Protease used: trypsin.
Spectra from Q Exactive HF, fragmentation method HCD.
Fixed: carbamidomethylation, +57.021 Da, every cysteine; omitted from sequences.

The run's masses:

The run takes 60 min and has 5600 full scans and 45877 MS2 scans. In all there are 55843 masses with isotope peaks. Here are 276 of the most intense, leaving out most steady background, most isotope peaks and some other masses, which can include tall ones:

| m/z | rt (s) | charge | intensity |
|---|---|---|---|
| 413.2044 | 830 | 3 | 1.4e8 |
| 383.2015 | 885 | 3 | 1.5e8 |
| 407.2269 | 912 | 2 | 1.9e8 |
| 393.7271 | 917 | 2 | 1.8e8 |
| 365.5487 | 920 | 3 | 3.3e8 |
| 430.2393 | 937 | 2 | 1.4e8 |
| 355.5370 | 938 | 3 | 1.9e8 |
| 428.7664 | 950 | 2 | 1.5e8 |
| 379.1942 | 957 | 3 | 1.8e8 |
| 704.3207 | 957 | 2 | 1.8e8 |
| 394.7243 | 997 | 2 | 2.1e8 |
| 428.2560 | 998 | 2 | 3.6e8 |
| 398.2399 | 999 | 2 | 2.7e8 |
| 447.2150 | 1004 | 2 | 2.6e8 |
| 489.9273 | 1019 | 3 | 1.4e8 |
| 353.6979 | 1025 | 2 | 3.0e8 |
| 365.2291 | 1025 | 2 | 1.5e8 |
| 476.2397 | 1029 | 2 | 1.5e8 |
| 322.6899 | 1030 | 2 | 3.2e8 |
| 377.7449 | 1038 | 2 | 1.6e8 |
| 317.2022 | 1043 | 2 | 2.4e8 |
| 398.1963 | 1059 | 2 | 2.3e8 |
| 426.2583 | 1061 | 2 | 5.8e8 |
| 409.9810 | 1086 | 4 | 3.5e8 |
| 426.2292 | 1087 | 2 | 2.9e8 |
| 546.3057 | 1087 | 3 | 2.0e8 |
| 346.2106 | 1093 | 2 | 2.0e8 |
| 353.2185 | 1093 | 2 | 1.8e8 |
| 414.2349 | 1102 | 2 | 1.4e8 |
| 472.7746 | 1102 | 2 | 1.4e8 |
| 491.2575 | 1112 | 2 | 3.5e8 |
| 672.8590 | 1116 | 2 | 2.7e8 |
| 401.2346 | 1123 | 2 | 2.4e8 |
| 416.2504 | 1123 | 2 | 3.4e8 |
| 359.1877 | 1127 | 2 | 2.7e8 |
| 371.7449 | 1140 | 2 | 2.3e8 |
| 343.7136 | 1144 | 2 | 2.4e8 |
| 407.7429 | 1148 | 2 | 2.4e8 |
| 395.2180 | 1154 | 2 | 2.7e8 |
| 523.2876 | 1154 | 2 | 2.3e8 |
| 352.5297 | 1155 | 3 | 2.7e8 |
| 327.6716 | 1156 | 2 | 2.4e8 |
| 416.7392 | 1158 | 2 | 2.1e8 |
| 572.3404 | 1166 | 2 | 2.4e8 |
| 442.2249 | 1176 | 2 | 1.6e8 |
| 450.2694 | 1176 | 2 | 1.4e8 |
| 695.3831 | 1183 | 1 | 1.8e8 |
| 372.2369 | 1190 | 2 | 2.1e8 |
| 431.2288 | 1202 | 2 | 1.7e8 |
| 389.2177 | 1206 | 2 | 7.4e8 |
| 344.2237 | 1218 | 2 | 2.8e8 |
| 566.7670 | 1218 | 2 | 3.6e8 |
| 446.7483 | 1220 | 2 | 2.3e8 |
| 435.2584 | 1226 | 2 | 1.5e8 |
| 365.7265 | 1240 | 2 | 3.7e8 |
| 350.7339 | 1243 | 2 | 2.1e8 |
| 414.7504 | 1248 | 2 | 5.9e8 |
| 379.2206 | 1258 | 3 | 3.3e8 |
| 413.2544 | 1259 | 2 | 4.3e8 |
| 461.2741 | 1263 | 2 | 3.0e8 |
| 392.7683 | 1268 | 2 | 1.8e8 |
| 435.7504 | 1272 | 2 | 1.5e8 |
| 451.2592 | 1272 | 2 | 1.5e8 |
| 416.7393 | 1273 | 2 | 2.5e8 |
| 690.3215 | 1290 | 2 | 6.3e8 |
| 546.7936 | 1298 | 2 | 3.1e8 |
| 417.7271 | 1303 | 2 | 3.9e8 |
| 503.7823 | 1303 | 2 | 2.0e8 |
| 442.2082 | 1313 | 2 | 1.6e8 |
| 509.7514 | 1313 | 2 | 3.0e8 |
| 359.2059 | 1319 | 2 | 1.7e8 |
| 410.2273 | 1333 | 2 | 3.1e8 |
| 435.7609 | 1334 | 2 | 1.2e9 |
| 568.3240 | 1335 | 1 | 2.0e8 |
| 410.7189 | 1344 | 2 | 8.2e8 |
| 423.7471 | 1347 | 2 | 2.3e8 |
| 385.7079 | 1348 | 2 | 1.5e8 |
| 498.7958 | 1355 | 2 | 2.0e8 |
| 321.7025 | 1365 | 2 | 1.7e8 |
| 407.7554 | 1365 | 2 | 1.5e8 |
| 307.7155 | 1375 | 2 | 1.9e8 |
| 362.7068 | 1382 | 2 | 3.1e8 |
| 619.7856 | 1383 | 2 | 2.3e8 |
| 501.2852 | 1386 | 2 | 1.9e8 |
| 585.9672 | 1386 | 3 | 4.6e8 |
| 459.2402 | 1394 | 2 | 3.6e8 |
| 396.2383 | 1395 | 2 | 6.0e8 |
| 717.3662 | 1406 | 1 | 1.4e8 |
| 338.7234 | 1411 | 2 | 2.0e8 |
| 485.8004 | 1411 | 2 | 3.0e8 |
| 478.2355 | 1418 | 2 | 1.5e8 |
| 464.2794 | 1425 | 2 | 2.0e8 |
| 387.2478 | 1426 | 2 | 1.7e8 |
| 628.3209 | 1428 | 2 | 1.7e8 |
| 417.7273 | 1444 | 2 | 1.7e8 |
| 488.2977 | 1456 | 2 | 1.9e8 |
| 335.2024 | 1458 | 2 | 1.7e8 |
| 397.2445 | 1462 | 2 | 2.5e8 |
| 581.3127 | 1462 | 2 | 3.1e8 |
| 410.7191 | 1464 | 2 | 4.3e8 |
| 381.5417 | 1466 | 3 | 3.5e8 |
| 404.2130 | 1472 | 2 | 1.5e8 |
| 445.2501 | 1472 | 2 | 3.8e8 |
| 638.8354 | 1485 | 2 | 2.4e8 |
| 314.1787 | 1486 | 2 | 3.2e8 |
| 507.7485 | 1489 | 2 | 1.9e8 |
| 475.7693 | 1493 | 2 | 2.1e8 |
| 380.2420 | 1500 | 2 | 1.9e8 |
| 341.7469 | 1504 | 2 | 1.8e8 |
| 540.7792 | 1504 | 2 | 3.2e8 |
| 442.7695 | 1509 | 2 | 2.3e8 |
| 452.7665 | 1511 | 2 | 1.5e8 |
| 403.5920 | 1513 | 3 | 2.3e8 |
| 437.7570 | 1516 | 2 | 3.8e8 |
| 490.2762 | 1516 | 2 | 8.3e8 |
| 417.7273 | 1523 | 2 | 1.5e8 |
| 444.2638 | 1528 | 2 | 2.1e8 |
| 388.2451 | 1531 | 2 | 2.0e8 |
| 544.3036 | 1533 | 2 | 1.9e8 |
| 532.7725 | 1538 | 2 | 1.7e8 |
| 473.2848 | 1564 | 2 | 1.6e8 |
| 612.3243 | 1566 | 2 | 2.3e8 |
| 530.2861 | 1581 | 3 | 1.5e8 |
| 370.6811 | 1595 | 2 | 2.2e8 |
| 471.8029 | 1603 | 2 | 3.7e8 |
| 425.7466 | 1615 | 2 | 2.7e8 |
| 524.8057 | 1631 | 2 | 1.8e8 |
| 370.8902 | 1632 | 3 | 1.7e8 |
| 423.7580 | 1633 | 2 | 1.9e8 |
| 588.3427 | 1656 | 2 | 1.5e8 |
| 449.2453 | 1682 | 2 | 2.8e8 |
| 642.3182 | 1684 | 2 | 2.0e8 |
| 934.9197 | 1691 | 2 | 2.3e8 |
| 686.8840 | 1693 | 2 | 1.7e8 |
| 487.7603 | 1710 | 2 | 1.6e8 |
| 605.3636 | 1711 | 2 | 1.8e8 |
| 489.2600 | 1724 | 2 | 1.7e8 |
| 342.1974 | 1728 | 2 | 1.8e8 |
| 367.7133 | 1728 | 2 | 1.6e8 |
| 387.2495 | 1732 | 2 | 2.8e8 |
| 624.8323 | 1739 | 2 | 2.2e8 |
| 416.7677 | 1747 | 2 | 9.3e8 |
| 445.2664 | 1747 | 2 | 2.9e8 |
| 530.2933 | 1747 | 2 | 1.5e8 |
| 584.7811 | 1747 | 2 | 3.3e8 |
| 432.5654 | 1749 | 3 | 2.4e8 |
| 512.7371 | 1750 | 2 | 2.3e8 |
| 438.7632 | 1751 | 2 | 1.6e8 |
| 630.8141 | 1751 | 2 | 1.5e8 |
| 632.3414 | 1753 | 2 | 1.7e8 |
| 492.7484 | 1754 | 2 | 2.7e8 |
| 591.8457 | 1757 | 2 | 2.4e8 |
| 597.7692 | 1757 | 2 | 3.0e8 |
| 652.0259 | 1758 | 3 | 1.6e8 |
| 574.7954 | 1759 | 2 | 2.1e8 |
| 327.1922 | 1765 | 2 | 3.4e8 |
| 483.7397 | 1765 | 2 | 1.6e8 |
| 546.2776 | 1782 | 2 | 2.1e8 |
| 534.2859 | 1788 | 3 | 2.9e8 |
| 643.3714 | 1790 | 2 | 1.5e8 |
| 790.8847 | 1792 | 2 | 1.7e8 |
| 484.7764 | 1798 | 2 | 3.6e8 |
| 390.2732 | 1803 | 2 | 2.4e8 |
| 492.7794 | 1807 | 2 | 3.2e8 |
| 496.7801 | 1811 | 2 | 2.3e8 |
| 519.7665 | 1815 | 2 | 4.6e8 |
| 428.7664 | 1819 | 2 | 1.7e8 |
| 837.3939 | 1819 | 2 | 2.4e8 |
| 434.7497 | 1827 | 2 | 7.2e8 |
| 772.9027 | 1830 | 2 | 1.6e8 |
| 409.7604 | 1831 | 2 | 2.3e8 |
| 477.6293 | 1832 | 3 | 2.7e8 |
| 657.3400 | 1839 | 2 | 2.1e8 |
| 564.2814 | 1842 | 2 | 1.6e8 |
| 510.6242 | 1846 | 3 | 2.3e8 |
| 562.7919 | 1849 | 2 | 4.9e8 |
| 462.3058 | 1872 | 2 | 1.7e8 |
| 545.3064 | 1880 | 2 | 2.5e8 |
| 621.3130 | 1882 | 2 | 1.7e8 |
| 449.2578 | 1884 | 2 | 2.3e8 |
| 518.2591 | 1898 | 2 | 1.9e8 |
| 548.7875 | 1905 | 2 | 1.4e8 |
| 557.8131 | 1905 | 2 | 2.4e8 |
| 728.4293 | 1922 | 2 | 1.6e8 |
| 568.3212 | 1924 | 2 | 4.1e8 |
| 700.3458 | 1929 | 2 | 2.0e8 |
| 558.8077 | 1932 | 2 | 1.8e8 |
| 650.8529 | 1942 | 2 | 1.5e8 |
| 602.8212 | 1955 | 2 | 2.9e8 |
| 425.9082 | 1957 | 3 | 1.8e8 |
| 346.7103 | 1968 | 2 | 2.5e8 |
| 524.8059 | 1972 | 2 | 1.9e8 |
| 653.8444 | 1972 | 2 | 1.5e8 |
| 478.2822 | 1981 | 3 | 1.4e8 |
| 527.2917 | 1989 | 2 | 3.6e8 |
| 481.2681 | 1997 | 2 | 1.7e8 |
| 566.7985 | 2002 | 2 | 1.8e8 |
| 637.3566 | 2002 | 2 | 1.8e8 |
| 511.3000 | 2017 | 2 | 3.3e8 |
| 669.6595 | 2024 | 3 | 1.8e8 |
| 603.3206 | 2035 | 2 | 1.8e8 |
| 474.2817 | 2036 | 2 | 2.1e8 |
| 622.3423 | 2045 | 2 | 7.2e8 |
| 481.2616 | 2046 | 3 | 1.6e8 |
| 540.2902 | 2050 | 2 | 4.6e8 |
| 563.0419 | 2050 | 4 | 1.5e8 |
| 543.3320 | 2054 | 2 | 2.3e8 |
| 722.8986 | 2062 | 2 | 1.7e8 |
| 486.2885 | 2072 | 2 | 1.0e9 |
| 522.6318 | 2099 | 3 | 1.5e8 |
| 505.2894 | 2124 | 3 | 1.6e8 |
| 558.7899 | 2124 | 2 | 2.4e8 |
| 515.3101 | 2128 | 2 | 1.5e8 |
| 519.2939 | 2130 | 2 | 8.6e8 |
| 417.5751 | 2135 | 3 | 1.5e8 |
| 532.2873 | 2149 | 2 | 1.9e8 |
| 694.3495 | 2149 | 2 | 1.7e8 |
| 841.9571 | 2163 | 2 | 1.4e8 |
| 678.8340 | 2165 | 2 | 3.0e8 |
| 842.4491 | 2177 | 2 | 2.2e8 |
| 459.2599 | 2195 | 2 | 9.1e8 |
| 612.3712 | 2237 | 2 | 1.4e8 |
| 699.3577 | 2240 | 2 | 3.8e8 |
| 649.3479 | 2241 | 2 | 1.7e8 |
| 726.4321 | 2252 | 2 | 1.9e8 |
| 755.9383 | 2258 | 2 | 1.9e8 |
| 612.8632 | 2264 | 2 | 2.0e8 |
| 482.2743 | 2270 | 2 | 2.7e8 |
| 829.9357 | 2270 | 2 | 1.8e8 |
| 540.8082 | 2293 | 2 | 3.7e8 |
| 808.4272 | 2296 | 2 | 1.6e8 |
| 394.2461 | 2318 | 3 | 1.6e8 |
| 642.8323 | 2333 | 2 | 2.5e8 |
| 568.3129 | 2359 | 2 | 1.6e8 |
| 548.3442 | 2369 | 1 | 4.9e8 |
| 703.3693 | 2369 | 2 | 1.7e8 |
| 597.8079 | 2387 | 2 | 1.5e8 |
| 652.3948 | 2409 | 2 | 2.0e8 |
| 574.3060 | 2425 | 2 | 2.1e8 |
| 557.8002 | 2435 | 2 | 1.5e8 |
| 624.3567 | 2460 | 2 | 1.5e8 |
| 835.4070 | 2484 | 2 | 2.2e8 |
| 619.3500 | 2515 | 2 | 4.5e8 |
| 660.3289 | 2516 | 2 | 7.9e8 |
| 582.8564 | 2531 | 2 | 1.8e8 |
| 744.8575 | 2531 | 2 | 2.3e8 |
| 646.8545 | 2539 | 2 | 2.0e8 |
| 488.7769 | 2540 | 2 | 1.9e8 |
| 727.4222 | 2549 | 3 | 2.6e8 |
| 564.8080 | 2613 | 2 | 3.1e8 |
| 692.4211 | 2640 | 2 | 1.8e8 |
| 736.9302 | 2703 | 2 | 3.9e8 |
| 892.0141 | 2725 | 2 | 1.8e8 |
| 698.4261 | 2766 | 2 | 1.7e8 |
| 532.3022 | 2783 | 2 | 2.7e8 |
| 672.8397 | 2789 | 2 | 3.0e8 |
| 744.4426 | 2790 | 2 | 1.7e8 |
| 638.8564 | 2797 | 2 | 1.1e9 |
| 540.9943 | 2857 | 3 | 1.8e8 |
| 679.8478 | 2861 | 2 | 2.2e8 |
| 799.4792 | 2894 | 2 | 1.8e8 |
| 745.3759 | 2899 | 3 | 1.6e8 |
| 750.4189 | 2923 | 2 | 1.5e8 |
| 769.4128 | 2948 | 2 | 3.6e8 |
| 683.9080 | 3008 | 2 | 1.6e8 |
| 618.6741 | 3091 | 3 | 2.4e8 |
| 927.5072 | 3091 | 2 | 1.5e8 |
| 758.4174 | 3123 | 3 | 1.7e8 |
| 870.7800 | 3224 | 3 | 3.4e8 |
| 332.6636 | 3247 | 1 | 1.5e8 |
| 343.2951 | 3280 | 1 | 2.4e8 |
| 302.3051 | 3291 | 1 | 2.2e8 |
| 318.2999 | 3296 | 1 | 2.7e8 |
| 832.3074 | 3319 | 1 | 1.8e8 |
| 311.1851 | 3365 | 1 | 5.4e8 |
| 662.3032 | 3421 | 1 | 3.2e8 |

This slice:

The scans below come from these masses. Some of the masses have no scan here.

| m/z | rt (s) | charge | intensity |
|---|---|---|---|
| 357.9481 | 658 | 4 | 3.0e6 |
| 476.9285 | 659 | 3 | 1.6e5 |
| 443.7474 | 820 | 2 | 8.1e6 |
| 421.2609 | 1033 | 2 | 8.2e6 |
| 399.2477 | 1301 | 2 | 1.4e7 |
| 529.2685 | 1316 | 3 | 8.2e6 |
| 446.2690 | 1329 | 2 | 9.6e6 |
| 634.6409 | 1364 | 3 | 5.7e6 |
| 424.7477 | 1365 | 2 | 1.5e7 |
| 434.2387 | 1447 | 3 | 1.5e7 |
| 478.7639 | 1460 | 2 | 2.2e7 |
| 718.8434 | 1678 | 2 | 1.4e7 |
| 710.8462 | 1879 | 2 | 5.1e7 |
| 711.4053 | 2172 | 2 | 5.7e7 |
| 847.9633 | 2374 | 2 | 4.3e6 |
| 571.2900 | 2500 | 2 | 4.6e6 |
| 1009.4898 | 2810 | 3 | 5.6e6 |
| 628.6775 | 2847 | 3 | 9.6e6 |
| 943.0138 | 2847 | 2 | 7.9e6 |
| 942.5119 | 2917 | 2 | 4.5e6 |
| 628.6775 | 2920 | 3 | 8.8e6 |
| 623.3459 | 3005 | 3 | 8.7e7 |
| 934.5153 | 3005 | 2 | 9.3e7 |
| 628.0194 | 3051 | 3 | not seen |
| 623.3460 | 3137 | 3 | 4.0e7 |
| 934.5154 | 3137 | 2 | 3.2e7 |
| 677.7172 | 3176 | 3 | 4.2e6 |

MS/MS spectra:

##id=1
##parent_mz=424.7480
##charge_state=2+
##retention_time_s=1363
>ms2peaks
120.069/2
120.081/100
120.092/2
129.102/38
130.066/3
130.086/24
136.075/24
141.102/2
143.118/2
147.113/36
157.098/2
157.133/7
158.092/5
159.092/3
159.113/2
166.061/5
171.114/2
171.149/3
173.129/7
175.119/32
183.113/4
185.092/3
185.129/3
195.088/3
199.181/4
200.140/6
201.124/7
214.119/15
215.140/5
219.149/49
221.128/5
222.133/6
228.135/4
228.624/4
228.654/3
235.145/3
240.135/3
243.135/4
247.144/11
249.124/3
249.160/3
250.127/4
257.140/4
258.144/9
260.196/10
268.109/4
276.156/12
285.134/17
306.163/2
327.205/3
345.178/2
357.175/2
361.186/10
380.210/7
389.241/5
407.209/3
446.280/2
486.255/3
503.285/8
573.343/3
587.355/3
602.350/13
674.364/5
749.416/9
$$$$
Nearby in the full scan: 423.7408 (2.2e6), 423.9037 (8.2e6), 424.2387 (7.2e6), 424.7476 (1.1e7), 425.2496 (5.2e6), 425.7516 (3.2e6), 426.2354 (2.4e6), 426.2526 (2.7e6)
Explained peaks: y1 +K 147.113; y2 +E 276.156; y3 +I 389.241; y4 +N 503.285; y5 +V 602.350; y6 +F 749.416; b2 +VF 247.144; b5 +VNI 573.343; y1-H2O 129.102; y1-NH3 130.086; y2-H2O 258.144; y4-NH3 486.255; y4-H2O++ 243.135; a2 219.149; int NI-CO 200.140; int VN 214.119; int NI 228.135; int VNI 327.205; int NIE 357.175; int FVN 361.186; imm. F 120.081
Assignment: VFVNIEK
Confidence: 0.95

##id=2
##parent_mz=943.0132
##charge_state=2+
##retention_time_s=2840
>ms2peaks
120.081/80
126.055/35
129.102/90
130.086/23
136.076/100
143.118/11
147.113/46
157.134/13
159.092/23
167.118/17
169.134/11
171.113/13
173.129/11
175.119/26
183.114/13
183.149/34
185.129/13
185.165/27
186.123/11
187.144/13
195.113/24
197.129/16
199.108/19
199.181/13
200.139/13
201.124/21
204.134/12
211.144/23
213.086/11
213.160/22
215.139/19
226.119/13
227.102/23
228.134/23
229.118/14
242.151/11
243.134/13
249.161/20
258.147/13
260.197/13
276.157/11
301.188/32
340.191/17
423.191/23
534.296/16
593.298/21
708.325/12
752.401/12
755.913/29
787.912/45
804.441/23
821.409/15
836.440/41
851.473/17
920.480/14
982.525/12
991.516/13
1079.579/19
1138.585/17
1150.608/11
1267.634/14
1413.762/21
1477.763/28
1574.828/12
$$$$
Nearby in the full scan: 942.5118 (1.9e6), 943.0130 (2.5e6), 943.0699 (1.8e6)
Explained peaks: y1 +K 147.113; y2 +E 276.157; y3 +M[Oxidation] 423.191; y5 +AV 593.298; y6 +D 708.325; y7 +L 821.409; y8 +V 920.480; y9 +A 991.516; y10 +F 1138.585; y11 +E 1267.634; y13 +PL 1477.763; y14 +P 1574.828; y14++ 787.912; y15++ +P 836.440; b2 +LV 213.160; y1-H2O 129.102; y1-NH3 130.086; y2-H2O 258.147; y13-CH4SO 1413.762; y14-CH4SO++ 755.913; y15-CH4SO++ 804.441; a2 185.165; int PLE 340.191; int PPPLE 534.296; imm. F 120.081
Assignment: LVPPPLEFAVLDAVM[Oxidation]EK selected as M+1
Confidence: 0.99

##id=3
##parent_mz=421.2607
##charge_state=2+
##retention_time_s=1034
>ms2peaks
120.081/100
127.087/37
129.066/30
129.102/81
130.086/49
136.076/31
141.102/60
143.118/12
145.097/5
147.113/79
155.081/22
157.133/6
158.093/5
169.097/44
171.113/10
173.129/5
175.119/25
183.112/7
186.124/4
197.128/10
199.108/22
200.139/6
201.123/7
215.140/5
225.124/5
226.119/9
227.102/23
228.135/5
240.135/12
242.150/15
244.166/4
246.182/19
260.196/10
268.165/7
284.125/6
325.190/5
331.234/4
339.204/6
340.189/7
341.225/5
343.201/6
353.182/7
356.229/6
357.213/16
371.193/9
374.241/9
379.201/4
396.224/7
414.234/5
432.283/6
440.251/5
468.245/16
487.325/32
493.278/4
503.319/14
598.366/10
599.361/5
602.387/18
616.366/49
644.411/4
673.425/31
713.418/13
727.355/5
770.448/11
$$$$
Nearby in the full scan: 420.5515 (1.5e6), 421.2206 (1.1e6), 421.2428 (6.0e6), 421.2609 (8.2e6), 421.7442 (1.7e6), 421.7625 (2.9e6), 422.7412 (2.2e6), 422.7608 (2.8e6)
Explained peaks: y1 +K 147.113; y2 +I 260.196; y3 +A 331.234; y4 +T 432.283; y5 +A 503.319; y6 +V 602.387; y7 +A 673.425; b2 +AP 169.097; b3 +A 240.135; b4 +V 339.204; y1-H2O 129.102; y1-NH3 130.086; b6-H2O 493.278; a2 141.102; int AVA 242.150; int PAV 268.165; int ATAI 357.213; int PAVAT 440.251
Assignment: APAVATAIK
Confidence: 0.99

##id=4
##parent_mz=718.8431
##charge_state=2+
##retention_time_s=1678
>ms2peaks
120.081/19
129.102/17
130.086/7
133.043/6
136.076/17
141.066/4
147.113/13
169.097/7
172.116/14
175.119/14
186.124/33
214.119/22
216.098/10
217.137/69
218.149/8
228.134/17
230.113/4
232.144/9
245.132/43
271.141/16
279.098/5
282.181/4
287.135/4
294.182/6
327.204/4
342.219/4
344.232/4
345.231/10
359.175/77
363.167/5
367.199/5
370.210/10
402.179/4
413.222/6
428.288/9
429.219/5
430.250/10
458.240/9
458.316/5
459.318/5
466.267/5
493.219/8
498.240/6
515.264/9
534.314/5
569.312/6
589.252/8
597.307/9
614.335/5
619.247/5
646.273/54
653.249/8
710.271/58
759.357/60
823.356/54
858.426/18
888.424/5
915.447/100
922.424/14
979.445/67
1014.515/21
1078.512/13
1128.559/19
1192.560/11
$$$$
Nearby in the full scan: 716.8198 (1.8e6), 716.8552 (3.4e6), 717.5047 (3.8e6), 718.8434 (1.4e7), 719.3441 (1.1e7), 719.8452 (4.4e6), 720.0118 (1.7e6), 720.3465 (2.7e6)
Explained peaks: y1 +R 175.119; y5 493.219; y6 +C 653.249; y7 +G 710.271; y8 +I 823.356; y9 +V 922.424; y10 +G 979.445; y11 +V 1078.512; y12 +N 1192.560; b2 +ML 245.132; b3 +N 359.175; b4 +V 458.240; b5 +G 515.264; b6 +V 614.335; y5-CH4SO 429.219; y6-CH4SO 589.252; y7-CH4SO 646.273; y8-CH4SO 759.357; y9-CH4SO 858.426; y10-CH4SO 915.447; y11-CH4SO 1014.515; y12-CH4SO 1128.559; b5-NH3 498.240; b6-NH3 597.307; a2 217.137; a4 430.250; int NV-CO 186.124; int NV 214.119; int LN 228.134; int NVG 271.141; int LNV 327.204; int NVGV 370.210; imm. C(cam) 133.043
Assignment: MLNVGVIGCGGM[Oxidation]GR
Confidence: 0.99

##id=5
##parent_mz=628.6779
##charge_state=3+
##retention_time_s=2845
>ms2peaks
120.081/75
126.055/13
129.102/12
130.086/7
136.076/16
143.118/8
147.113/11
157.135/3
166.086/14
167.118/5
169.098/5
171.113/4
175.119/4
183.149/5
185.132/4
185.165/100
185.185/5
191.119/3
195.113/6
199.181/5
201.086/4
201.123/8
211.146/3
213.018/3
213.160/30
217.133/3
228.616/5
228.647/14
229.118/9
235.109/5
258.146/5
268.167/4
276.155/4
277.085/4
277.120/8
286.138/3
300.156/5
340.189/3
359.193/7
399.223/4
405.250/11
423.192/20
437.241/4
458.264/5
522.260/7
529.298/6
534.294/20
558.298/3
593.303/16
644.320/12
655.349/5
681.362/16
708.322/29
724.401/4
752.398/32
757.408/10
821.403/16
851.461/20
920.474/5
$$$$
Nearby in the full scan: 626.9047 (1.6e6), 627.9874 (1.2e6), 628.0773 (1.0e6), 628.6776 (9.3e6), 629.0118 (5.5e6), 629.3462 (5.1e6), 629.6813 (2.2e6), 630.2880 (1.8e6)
Explained peaks: y1 +K 147.113; y2 +E 276.155; y3 +M[Oxidation] 423.192; y4 +V 522.260; y5 +A 593.303; y6 +D 708.322; y7 +L 821.403; y8 +V 920.474; b2 +LV 213.160; y1-H2O 129.102; y1-NH3 130.086; y2-H2O 258.146; y3-CH4SO 359.193; y4-CH4SO 458.264; y5-CH4SO 529.298; y7-CH4SO 757.408; a2 185.165; int AV-CO 143.118; int PP-CO 167.118; int AV 171.113; int PL-CO 183.149; int PP 195.113; int LD-CO 201.123; int PL 211.146; int LD 229.118; int M[Oxidation]E 277.085; int EF 277.120; int DAV 286.138; int LDA 300.156; int PLE 340.189; int AVLD 399.223; int PPPL 405.250; int PPLE 437.241; int PPPLE 534.294; int PPLEFA 655.349; int PPPLEF 681.362; imm. F 120.081
Assignment: LVPPPLEFAVLDAVM[Oxidation]EK
Confidence: 0.99

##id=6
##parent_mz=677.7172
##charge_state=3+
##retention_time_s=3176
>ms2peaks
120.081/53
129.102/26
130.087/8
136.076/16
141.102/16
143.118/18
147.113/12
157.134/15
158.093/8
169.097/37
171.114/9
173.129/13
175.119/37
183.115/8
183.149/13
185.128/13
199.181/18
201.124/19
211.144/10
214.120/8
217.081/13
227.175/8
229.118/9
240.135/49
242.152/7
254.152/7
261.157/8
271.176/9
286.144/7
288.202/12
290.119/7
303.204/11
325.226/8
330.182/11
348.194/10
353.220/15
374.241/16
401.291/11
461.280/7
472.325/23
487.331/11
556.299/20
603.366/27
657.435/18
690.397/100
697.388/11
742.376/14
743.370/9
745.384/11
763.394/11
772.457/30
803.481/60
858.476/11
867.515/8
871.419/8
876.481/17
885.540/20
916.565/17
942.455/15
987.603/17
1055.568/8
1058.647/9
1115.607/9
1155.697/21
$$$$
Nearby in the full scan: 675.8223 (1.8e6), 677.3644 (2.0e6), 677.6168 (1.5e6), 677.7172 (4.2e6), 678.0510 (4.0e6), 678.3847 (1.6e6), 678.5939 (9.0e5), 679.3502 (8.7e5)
Explained peaks: y1 +K 147.113; y3 +GV 303.204; y4 +A 374.241; y5 +I 487.331; y7 +GI 657.435; y8 +D 772.457; y9 +L 885.540; b2 +LS 201.124; b3 +F 348.194; b4 +L 461.280; y1-H2O 129.102; y1-NH3 130.087; y9-H2O 867.515; b2-H2O 183.115; b3-H2O 330.182; a2 173.129; int IAG 242.152; imm. F 120.081
Assignment: LSFLLDEGSAILDGIIAGVK
Confidence: 0.99
Likely interfering peptide: VGLTFSSAIPAAIISMAILR (3+, m/z 677.73): y1 175.119; y2 288.202; y3 401.291; y4 472.325; y5 603.366; y6 690.397; y7 803.481; b9 876.481; y8 916.565; y9 987.603; y10 1058.647; b12 1115.607; y11 1155.697

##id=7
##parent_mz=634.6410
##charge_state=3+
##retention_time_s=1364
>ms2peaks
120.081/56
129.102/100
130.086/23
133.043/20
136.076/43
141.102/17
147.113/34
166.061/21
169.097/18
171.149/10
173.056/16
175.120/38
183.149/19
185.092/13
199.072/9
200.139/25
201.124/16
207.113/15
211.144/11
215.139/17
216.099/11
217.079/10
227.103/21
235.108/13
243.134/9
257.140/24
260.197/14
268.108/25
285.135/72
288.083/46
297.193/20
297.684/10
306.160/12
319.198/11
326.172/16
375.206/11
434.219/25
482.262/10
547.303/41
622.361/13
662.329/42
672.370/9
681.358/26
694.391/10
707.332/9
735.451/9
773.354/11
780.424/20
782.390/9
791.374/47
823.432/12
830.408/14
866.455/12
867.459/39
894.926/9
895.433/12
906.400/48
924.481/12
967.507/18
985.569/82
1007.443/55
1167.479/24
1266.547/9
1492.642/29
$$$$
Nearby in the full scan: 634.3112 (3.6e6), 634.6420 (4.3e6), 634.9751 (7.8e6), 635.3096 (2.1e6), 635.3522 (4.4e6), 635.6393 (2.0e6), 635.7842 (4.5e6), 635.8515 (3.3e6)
Explained peaks: y1 +R 175.120; y2 +M 306.160; y3 +Q 434.219; y4 +I 547.303; y5 +D 662.329; y6 +E 791.374; y7 +D 906.400; y8 +T 1007.443; y9 +C 1167.479; y10 +V 1266.547; y12 +PE 1492.642; y15++ +PAK 894.926; b2 +LP 211.144; a2 183.149; int PAK 297.193; int PEV 326.172; int PAKPEV 622.361; imm. C(cam) 133.043; y15++ isotope 895.433
Assignment: LPAKPEVCTDEDIQMR
Confidence: 0.99

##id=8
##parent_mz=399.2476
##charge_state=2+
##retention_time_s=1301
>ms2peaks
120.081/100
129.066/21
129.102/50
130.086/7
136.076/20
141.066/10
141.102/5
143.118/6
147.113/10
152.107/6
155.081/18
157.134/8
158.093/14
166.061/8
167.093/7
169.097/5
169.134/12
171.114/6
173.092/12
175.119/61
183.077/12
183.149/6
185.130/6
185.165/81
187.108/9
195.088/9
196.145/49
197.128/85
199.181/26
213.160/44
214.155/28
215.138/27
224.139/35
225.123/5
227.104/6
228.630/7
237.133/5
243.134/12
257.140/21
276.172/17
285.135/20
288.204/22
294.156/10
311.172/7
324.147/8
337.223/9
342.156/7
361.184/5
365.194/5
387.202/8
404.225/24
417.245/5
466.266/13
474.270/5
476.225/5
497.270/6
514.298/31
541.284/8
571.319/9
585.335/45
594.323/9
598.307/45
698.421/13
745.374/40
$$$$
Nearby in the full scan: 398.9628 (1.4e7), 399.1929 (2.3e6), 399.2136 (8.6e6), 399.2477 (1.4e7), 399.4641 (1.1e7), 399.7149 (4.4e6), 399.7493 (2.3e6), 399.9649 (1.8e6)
Explained peaks: y1 +R 175.119; y2 +L 288.204; y3 +E 417.245; y4 +P 514.298; y5 +A 585.335; y6 +L 698.421; b2 +VL 213.160; y1-NH3 158.093; y4-NH3 497.270; a2 185.165
Assignment: VLAPELR
Confidence: 0.99

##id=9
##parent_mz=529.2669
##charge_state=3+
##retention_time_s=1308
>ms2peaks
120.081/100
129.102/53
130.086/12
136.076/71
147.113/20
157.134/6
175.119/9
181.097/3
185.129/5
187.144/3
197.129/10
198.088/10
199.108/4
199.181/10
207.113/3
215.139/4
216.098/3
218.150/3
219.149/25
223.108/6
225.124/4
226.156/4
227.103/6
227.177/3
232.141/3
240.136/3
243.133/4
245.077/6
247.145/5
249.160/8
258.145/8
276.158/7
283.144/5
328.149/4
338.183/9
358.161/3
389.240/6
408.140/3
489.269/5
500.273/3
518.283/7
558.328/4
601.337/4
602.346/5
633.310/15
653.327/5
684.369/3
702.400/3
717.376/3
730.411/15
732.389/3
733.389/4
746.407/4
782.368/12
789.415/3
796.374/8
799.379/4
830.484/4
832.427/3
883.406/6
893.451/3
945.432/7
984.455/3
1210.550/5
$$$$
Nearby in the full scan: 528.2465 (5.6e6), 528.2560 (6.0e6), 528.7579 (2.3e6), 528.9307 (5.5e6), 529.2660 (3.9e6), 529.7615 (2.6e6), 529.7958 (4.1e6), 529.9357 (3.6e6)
Explained peaks: y1 +K 147.113; y2 +E 276.158; y3 +L 389.240; y4 +E 518.283; y5 +D 633.310; y6 +Y 796.374; y7 +S 883.406; y8 +T 984.455; y10 +PE 1210.550; b2 +FV 247.145; b5 +KPE 601.337; b7 +TS 789.415; y1-H2O 129.102; y1-NH3 130.086; y2-H2O 258.145; y4-H2O 500.273; b6-H2O 684.369; a2 219.149; int PE-CO 199.108; int EL-CO 215.139; int EL-H2O 225.124; int KP 226.156; int PE 227.103; int EL 243.133; int DE 245.077; int PET 328.149; int DEL 358.161; int YDE 408.140; imm. F 120.081; imm. Y 136.076
Assignment: FVKPETSYDELEK selected as M+1
Confidence: 0.99

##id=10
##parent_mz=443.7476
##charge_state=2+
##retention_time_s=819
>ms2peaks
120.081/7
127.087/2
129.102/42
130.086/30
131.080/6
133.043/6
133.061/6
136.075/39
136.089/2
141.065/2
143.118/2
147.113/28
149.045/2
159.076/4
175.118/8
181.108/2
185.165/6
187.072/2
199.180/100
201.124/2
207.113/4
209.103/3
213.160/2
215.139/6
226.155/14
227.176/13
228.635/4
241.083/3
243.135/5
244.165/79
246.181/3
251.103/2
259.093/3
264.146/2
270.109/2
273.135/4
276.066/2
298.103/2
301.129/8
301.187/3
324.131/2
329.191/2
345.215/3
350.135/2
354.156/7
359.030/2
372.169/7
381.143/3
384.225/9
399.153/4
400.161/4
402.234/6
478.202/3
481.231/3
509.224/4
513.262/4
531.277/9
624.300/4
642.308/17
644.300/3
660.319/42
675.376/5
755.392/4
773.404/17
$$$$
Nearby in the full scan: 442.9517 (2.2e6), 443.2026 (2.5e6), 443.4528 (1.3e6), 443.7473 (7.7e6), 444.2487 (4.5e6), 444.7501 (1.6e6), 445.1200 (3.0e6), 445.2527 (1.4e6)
Explained peaks: y1 +K 147.113; y2 +P 244.165; y3 +T 345.215; y4 +G 402.234; y5 +E 531.277; y6 +E 660.319; y7 +I 773.404; b2 +II 227.176; y1-H2O 129.102; y1-NH3 130.086; y2-H2O 226.155; y4-H2O 384.225; y5-H2O 513.262; y6-H2O 642.308; y7-H2O 755.392; a2 199.180; int GT-CO 131.080; int GT-H2O 141.065; int GT 159.076; int EG 187.072; int IE-CO 215.139; int EE-H2O 241.083; int IE 243.135; int EE 259.093
Assignment: IIEEGTPK
Confidence: 0.99

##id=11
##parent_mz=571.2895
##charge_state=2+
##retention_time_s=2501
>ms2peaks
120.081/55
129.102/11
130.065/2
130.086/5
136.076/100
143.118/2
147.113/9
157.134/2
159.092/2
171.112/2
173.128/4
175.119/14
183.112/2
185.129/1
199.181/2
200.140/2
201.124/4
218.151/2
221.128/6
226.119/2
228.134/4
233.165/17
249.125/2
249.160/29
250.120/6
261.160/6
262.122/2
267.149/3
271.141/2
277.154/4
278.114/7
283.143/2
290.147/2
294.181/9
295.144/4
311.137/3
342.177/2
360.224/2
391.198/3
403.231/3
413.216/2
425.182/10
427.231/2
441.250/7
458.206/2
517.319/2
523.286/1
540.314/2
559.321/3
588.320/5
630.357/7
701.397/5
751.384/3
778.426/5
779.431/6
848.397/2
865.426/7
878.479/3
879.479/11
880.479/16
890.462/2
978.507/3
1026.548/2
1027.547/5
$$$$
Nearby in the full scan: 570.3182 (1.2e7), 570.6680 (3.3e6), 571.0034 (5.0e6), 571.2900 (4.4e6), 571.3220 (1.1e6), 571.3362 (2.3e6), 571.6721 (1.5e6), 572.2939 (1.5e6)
Explained peaks: y1 +K 147.113; y2 +F 294.181; y3 +F 441.250; y4 +F 588.320; y5 +Y 751.384; y6 +N 865.426; y7 +L 978.507; b2 +YL 277.154; b3 +N 391.198; b6 +YFF 848.397; y1-H2O 129.102; y1-NH3 130.086; a2 249.160; int LN-CO 200.140; int LN 228.134; int NY-CO 250.120; int FF-CO 267.149; int NY 278.114; int YF-CO 283.143; int FF 295.144; int YF 311.137; int NYF 425.182; int YFF 458.206; imm. F 120.081; imm. Y 136.076
Assignment: YLNYFFFK
Confidence: 0.99

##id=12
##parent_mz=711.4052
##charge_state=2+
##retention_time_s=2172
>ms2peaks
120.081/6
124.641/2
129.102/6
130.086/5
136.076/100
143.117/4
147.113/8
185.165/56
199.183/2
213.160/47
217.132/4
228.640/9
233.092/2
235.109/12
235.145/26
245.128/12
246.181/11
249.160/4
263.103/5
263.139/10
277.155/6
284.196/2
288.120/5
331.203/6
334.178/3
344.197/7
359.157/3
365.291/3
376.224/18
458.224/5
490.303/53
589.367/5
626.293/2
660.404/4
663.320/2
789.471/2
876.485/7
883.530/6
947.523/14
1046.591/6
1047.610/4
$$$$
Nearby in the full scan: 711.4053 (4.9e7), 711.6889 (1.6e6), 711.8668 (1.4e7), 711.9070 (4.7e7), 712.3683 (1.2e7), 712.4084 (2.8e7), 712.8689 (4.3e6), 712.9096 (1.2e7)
Explained peaks: y1 +K 147.113; y2 +V 246.181; y4 +PF 490.303; y5 +V 589.367; y6 +A 660.404; y8 +SE 876.485; y9 +A 947.523; y10 +V 1046.591; b2 +VL 213.160; b3 +Y 376.224; y1-H2O 129.102; y1-NH3 130.086; a2 185.165; int PF-CO 217.132; int YV-CO 235.145; int PF 245.128; int LY-CO 249.160; int YV 263.139; int LY 277.155; int ASE 288.120; int YVA 334.178; int VPF 344.197; int ASEA 359.157; imm. F 120.081; imm. Y 136.076
Assignment: VLYVASEAVPFVK
Confidence: 0.99

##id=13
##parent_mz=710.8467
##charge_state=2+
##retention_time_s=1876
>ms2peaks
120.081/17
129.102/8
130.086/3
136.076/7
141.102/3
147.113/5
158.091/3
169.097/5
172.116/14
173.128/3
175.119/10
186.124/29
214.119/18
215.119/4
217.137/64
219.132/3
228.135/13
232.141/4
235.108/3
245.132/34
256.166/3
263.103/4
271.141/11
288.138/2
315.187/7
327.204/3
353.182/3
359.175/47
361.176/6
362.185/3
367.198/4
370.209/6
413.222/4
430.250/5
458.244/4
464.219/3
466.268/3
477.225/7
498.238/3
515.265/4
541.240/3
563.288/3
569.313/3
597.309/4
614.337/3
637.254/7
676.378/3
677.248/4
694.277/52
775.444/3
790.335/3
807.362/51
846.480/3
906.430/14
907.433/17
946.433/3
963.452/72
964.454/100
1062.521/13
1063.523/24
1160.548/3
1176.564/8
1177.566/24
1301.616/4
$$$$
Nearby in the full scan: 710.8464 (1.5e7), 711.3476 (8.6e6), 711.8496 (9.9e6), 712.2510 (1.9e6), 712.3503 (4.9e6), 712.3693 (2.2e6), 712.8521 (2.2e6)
Relative to scan 4, the neutral mass is about 15.99 Da lighter. Recurring here: that scan's b2, b3, b4, b5, b6 and y1. Shifted by that mass: that scan's y5 to 477.225, y6 to 637.254, y7 to 694.277, y8 to 807.362, y9 to 906.430.
Explained peaks: y1 +R 175.119; y2 +G 232.141; y5 +GGM 477.225; y6 +C 637.254; y7 +G 694.277; y8 +I 807.362; y9 +V 906.430; y10 +G 963.452; y11 +V 1062.521; y12 +N 1176.564; b2 +ML 245.132; b3 +N 359.175; b4 +V 458.244; b5 +G 515.265; b6 +V 614.337; y1-NH3 158.091; y7-NH3 677.248; y8-NH3 790.335; y10-NH3 946.433; b5-NH3 498.238; b6-NH3 597.309; a2 217.137; a4 430.250; int NV-CO 186.124; int NV 214.119; int LN 228.135; int VGV 256.166; int NVG 271.141; int LNV 327.204; int NVGV 370.209
Assignment: MLNVGVIGCGGMGR
Confidence: 0.99

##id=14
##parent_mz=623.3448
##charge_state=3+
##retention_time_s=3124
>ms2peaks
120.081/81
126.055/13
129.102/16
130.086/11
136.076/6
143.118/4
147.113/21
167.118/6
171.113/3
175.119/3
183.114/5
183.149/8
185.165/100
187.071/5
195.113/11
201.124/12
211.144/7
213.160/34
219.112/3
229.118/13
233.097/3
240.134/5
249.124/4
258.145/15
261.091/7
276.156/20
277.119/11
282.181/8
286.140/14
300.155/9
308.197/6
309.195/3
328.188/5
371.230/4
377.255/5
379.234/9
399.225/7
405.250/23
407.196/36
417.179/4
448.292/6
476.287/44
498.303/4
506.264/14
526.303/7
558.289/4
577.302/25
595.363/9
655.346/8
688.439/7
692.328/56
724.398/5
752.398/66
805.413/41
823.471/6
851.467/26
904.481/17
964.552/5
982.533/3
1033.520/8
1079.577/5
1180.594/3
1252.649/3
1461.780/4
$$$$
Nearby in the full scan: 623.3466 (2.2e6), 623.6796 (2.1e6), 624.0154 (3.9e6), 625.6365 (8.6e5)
Against scan 5, this peptide measures about 16.00 Da lighter. Shared peaks include scan 5's b2, y1 and y2. Moved by the same mass: scan 5's y3 to 407.196, y4 to 506.264, y5 to 577.302, y6 to 692.328, y7 to 805.413.
Explained peaks: y1 +K 147.113; y2 +E 276.156; y3 +M 407.196; y4 +V 506.264; y5 +A 577.302; y6 +D 692.328; y7 +L 805.413; y8 +V 904.481; b2 +LV 213.160; b9 964.552; y1-H2O 129.102; y1-NH3 130.086; y2-H2O 258.145; a2 185.165; int AV-CO 143.118; int PP-CO 167.118; int AV 171.113; int PL-CO 183.149; int DA 187.071; int PP 195.113; int LD-CO 201.124; int PL 211.144; int FA 219.112; int LD 229.118; int ME-CO 233.097; int EF-CO 249.124; int ME 261.091; int EF 277.119; int DAV 286.140; int LDA 300.155; int PPL 308.197; int VLD 328.188; int AVLD 399.225; int PPPL 405.250; int DAVM 417.179; int PLEFA 558.289; int PPLEFA 655.346; imm. F 120.081
Assignment: LVPPPLEFAVLDAVMEK
Confidence: 0.99

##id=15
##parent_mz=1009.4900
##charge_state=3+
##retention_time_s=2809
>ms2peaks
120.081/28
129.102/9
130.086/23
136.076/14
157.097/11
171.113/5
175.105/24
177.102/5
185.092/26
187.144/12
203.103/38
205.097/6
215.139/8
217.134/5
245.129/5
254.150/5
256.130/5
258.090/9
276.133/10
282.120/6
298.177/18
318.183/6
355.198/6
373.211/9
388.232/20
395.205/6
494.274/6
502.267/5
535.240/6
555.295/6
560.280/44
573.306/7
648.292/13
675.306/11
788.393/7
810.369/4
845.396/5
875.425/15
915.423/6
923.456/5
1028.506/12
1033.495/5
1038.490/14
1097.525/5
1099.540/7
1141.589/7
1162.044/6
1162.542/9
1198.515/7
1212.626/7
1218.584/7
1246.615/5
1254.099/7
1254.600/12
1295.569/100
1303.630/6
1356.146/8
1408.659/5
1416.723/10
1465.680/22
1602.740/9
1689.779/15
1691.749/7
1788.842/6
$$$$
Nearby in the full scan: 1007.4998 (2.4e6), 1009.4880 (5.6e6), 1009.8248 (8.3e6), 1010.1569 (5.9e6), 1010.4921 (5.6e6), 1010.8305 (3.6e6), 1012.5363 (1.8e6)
Explained peaks: y3 +NVR 388.232; y5 +GD 560.280; y6 +D 675.306; y7 +L 788.393; y8 +S 875.425; y9 +Y 1038.490; y10 +C 1198.515; y11 +P 1295.569; y11++ 648.292; y12 +I 1408.659; y13 +G 1465.680; y14 +H 1602.740; y15 +S 1689.779; y15++ 845.396; y16 +V 1788.842; y19++ +EYL 1097.525; y20++ +E 1162.044; y21++ +L 1218.584; y22++ +A 1254.099; y24++ +GF 1356.146; b2 +TT 203.103; b4 +IG 373.211; b2-H2O 185.092; b3-H2O 298.177; b4-H2O 355.198; b5-H2O 502.267; b6-H2O 573.306; a2 175.105; int IG 171.113; int GF-CO 177.102; int TI-CO 187.144; int GF 205.097; int TI 215.139; int PC 258.090; int GFA 276.133; int SHG 282.120; int IGF 318.183; int SHGI 395.205; int LEEY 535.240; imm. F 120.081; imm. Y 136.076; y20++ isotope 1162.542; y22++ isotope 1254.600
Assignment: TTIGFALEEYLVSHGIPCYSLDGDNVR
Confidence: 0.99

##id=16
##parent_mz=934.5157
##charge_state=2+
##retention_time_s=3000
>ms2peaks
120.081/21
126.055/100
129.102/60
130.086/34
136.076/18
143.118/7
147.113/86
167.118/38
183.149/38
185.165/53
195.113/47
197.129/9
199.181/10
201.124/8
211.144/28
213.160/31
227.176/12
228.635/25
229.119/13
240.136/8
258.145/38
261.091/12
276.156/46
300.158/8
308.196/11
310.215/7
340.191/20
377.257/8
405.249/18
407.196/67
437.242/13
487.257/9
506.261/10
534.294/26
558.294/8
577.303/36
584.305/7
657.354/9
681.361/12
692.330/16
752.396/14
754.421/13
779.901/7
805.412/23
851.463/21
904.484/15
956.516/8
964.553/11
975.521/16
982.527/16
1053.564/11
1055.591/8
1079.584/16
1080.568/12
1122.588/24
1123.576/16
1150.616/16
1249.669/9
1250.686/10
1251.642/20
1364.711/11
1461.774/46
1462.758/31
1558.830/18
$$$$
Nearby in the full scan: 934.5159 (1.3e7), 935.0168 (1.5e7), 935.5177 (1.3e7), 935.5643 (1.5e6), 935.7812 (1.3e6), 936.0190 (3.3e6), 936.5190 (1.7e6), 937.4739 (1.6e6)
The same neutral mass as scan 14, at another charge, but 2 min earlier. Shared peaks include scan 14's y1, y2, y3, y4, y5, y6, y7 and y8.
Explained peaks: y1 +K 147.113; y2 +E 276.156; y3 +M 407.196; y4 +V 506.261; y5 +A 577.303; y6 +D 692.330; y7 +L 805.412; y8 +V 904.484; y9 +A 975.521; y10 +F 1122.588; y11 +E 1251.642; y12 +L 1364.711; y13 +P 1461.774; y14 +P 1558.830; b2 +LV 213.160; b3 +P 310.215; b9 964.553; y1-H2O 129.102; y1-NH3 130.086; y2-H2O 258.145; a2 185.165; int PP-CO 167.118; int PL-CO 183.149; int PP 195.113; int VP 197.129; int LD-CO 201.124; int PL 211.144; int LD 229.119; int ME 261.091; int LDA 300.158; int PPL 308.196; int PPPL 405.249; int PPLE 437.242; int PLEF 487.257; int PPPLE 534.294; int PLEFA 558.294; int PPLEF 584.305; int PPPLEF 681.361; imm. F 120.081
Assignment: LVPPPLEFAVLDAVMEK
Confidence: 0.99

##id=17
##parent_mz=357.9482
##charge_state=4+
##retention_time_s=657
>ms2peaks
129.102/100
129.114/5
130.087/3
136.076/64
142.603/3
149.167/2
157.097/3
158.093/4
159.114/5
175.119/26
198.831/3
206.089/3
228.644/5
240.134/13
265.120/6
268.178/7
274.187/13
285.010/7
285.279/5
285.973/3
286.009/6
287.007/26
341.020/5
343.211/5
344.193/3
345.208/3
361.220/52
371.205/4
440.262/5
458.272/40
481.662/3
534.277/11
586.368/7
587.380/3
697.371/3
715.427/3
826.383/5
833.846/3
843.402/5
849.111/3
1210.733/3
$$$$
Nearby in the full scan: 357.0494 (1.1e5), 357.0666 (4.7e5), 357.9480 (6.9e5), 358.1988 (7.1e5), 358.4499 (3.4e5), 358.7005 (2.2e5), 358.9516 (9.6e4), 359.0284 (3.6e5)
Explained peaks: y1 +R 175.119; y2 +V 274.187; y3 +S 361.220; y4 +P 458.272; y5 +K 586.368; y1-NH3 158.093; y3-H2O 343.211; y3-NH3 344.193; y4-H2O 440.262; b2-NH3 268.178; b4-NH3 534.277; b6-NH3 826.383; imm. R 129.114; imm. Y 136.076
Assignment: KREHYEKPSVR
Confidence: 0.99

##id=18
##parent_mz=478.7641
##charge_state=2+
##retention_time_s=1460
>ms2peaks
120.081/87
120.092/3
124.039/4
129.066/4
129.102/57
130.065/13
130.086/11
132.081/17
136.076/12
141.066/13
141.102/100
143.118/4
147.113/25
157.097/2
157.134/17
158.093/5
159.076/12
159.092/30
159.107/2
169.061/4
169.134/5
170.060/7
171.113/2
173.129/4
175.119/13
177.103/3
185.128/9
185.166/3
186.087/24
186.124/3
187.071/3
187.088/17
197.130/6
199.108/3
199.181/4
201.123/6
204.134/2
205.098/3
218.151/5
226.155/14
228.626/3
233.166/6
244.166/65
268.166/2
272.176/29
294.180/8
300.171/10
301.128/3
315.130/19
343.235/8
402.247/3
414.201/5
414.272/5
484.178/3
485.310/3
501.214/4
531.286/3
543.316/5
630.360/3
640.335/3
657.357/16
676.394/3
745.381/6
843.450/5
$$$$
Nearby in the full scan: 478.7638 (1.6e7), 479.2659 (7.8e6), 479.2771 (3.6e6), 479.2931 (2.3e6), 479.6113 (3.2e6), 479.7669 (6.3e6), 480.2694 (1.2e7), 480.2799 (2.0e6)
Explained peaks: y1 +K 147.113; y2 +P 244.166; y3 +V 343.235; y5 +AE 543.316; y6 +N 657.357; b2 +LW 300.171; y1-H2O 129.102; y1-NH3 130.086; y2-H2O 226.155; y6-NH3 640.335; a2 272.176; int NAE 315.130; int NAEV 414.201; int WNAE 501.214; imm. W 159.092
Assignment: LWNAEVPK
Confidence: 0.98

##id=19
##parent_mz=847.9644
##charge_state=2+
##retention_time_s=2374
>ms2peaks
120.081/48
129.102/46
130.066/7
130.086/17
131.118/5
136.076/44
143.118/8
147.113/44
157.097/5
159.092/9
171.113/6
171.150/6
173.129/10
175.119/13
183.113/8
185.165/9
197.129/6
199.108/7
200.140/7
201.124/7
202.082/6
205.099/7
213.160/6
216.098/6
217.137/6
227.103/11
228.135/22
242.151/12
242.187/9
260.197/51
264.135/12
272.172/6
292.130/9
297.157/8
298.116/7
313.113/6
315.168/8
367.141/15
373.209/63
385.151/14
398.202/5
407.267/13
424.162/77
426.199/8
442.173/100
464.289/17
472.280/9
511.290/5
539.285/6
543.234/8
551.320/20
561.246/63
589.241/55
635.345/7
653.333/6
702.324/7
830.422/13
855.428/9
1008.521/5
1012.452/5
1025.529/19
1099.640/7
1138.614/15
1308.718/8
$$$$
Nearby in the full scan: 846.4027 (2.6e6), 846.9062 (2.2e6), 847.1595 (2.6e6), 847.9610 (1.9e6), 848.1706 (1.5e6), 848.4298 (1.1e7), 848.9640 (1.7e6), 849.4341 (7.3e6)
Explained peaks: none made
Assignment: no peptide assigned

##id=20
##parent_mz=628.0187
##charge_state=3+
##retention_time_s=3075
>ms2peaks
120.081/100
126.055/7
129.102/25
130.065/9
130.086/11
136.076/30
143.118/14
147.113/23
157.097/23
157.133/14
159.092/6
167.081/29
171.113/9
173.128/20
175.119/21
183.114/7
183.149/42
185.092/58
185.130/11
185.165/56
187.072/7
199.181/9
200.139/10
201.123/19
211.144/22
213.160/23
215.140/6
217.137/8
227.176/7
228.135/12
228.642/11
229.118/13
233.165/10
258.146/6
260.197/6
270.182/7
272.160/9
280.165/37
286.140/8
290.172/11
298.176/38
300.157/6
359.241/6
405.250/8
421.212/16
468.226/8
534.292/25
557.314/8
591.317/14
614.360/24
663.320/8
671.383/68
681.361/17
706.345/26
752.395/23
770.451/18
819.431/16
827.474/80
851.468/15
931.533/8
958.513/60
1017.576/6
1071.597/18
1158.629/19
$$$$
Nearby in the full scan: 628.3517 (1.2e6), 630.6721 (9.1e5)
Explained peaks: y1 +K 147.113; y2 +E[Methyl] 290.172; y3 +M 421.212; y5 +AV 591.317; y6 +D 706.345; y7 +L 819.431; b2 +LV 213.160; y1-H2O 129.102; y1-NH3 130.086; y2-H2O 272.160; y12-NH3++ 681.361; a2 185.165; int DAV 286.140; int LDA 300.157; int PPPL 405.250; int PPPLE 534.292; imm. F 120.081
Assignment: LVPPPLEFAVLDAVME[Methyl]K
Confidence: 0.40
Other contenders: none of these (0.60)

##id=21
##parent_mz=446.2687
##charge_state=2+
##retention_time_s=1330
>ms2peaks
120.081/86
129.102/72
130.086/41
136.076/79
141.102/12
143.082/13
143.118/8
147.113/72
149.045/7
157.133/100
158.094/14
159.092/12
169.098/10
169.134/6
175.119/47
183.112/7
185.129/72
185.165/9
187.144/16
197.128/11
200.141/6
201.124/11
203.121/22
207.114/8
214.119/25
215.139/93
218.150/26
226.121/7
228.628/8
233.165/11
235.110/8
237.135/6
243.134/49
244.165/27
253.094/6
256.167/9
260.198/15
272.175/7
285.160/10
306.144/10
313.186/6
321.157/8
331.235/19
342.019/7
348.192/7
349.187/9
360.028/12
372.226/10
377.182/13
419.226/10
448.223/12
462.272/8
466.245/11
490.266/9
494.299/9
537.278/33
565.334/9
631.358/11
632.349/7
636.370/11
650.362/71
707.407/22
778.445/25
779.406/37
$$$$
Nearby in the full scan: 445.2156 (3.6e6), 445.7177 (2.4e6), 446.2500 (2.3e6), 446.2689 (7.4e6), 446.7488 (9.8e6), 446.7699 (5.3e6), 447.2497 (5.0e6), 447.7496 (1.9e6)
Explained peaks: y1 +K 147.113; y2 +A 218.150; y3 +L 331.235; y4 +Y 494.299; y5 +A 565.334; y6 +A 636.370; y7 +A 707.407; y8 +A 778.445; b2 +IA 185.129; b3 +A 256.167; y1-H2O 129.102; y1-NH3 130.086; y2-H2O 200.141; y2-NH3 201.124; a2 157.133; int AAA 214.119; int AAY 306.144; int AYL 348.192; int AAAY 377.182; int AAYL 419.226; imm. Y 136.076
Assignment: IAAAAYLAK
Confidence: 0.99

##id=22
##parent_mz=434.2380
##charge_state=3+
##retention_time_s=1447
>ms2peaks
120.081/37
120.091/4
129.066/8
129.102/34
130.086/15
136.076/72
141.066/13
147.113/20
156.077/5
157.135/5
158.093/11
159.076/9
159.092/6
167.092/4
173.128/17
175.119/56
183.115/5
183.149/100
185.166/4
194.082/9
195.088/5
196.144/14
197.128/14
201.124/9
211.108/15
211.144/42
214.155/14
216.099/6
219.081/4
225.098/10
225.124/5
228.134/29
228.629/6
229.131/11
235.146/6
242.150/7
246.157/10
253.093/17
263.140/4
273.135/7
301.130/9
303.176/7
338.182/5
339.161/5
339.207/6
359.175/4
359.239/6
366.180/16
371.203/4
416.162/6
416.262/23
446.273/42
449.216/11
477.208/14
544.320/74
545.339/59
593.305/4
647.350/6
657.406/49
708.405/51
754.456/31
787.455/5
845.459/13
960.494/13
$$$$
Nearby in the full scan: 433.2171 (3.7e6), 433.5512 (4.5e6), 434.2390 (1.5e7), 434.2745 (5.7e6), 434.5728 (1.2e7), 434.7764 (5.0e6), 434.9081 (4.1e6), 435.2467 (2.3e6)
Explained peaks: y1 +R 175.119; y2 +A 246.157; y3 +I 359.239; y4 +S 446.273; y5 +V 545.339; y6 +Y 708.405; y7 +H 845.459; y8 +D 960.494; b2 +VQ 228.134; b5 +IDH 593.305; y1-NH3 158.093; y2-NH3 229.131; b2-NH3 211.108; int IDH 366.180; imm. Y 136.076
Assignment: VQIDHYVSIAR
Confidence: 0.99

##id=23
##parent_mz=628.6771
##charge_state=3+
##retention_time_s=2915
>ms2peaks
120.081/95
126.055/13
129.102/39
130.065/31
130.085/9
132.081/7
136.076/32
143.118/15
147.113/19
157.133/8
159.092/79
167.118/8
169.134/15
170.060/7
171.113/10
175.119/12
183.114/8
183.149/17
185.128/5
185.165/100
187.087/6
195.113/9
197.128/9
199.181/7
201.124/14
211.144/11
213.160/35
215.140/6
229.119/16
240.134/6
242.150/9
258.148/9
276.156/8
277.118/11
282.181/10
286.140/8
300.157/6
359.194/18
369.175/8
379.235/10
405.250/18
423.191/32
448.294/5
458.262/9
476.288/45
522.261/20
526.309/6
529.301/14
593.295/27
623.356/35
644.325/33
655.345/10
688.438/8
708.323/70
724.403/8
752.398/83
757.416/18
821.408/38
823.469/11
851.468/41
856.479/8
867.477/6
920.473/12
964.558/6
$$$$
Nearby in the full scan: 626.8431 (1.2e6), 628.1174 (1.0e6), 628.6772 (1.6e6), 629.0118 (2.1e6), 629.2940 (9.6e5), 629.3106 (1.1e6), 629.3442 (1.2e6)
Same precursor as scan 5. Recurring here: that scan's y1, y2, y3, y4, y5, y6, y7 and y8.
Explained peaks: y1 +K 147.113; y2 +E 276.156; y3 +M[Oxidation] 423.191; y4 +V 522.261; y5 +A 593.295; y6 +D 708.323; y7 +L 821.408; y8 +V 920.473; b2 +LV 213.160; b9 964.558; y1-H2O 129.102; y1-NH3 130.085; y2-H2O 258.148; y3-CH4SO 359.194; y4-CH4SO 458.262; y5-CH4SO 529.301; y6-CH4SO 644.325; y8-CH4SO 856.479; a2 185.165; int DAV 286.140; int LDA 300.157; int PPPL 405.250; int PPLEFA 655.345; imm. F 120.081
Assignment: LVPPPLEFAVLDAVM[Oxidation]EK
Confidence: 0.99

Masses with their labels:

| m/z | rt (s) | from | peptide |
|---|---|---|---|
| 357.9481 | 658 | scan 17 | KREHYEKPSVR |
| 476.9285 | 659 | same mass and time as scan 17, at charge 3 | KREHYEKPSVR |
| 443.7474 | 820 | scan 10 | IIEEGTPK |
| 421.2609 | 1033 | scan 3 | APAVATAIK |
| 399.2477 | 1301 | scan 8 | VLAPELR |
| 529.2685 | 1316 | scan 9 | FVKPETSYDELEK selected as M+1 |
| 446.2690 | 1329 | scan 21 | IAAAAYLAK |
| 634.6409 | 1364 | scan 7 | LPAKPEVCTDEDIQMR |
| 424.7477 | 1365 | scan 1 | VFVNIEK |
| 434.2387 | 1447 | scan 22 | VQIDHYVSIAR |
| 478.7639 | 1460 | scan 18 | LWNAEVPK |
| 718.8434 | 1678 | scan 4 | MLNVGVIGCGGM[Oxidation]GR |
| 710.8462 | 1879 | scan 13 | MLNVGVIGCGGMGR |
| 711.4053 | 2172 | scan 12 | VLYVASEAVPFVK |
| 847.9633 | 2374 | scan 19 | unlabelled |
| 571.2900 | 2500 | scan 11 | YLNYFFFK |
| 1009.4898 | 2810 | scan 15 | TTIGFALEEYLVSHGIPCYSLDGDNVR |
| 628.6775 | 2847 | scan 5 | LVPPPLEFAVLDAVM[Oxidation]EK |
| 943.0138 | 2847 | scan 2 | LVPPPLEFAVLDAVM[Oxidation]EK selected as M+1 |
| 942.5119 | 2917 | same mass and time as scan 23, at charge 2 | LVPPPLEFAVLDAVM[Oxidation]EK |
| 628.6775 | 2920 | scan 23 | LVPPPLEFAVLDAVM[Oxidation]EK |
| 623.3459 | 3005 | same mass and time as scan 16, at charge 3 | LVPPPLEFAVLDAVMEK |
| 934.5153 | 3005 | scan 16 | LVPPPLEFAVLDAVMEK |
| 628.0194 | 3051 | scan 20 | LVPPPLEFAVLDAVME[Methyl]K (only a guess) |
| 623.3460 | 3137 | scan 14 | LVPPPLEFAVLDAVMEK |
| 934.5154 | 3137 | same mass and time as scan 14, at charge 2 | LVPPPLEFAVLDAVMEK |
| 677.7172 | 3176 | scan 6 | LSFLLDEGSAILDGIIAGVK |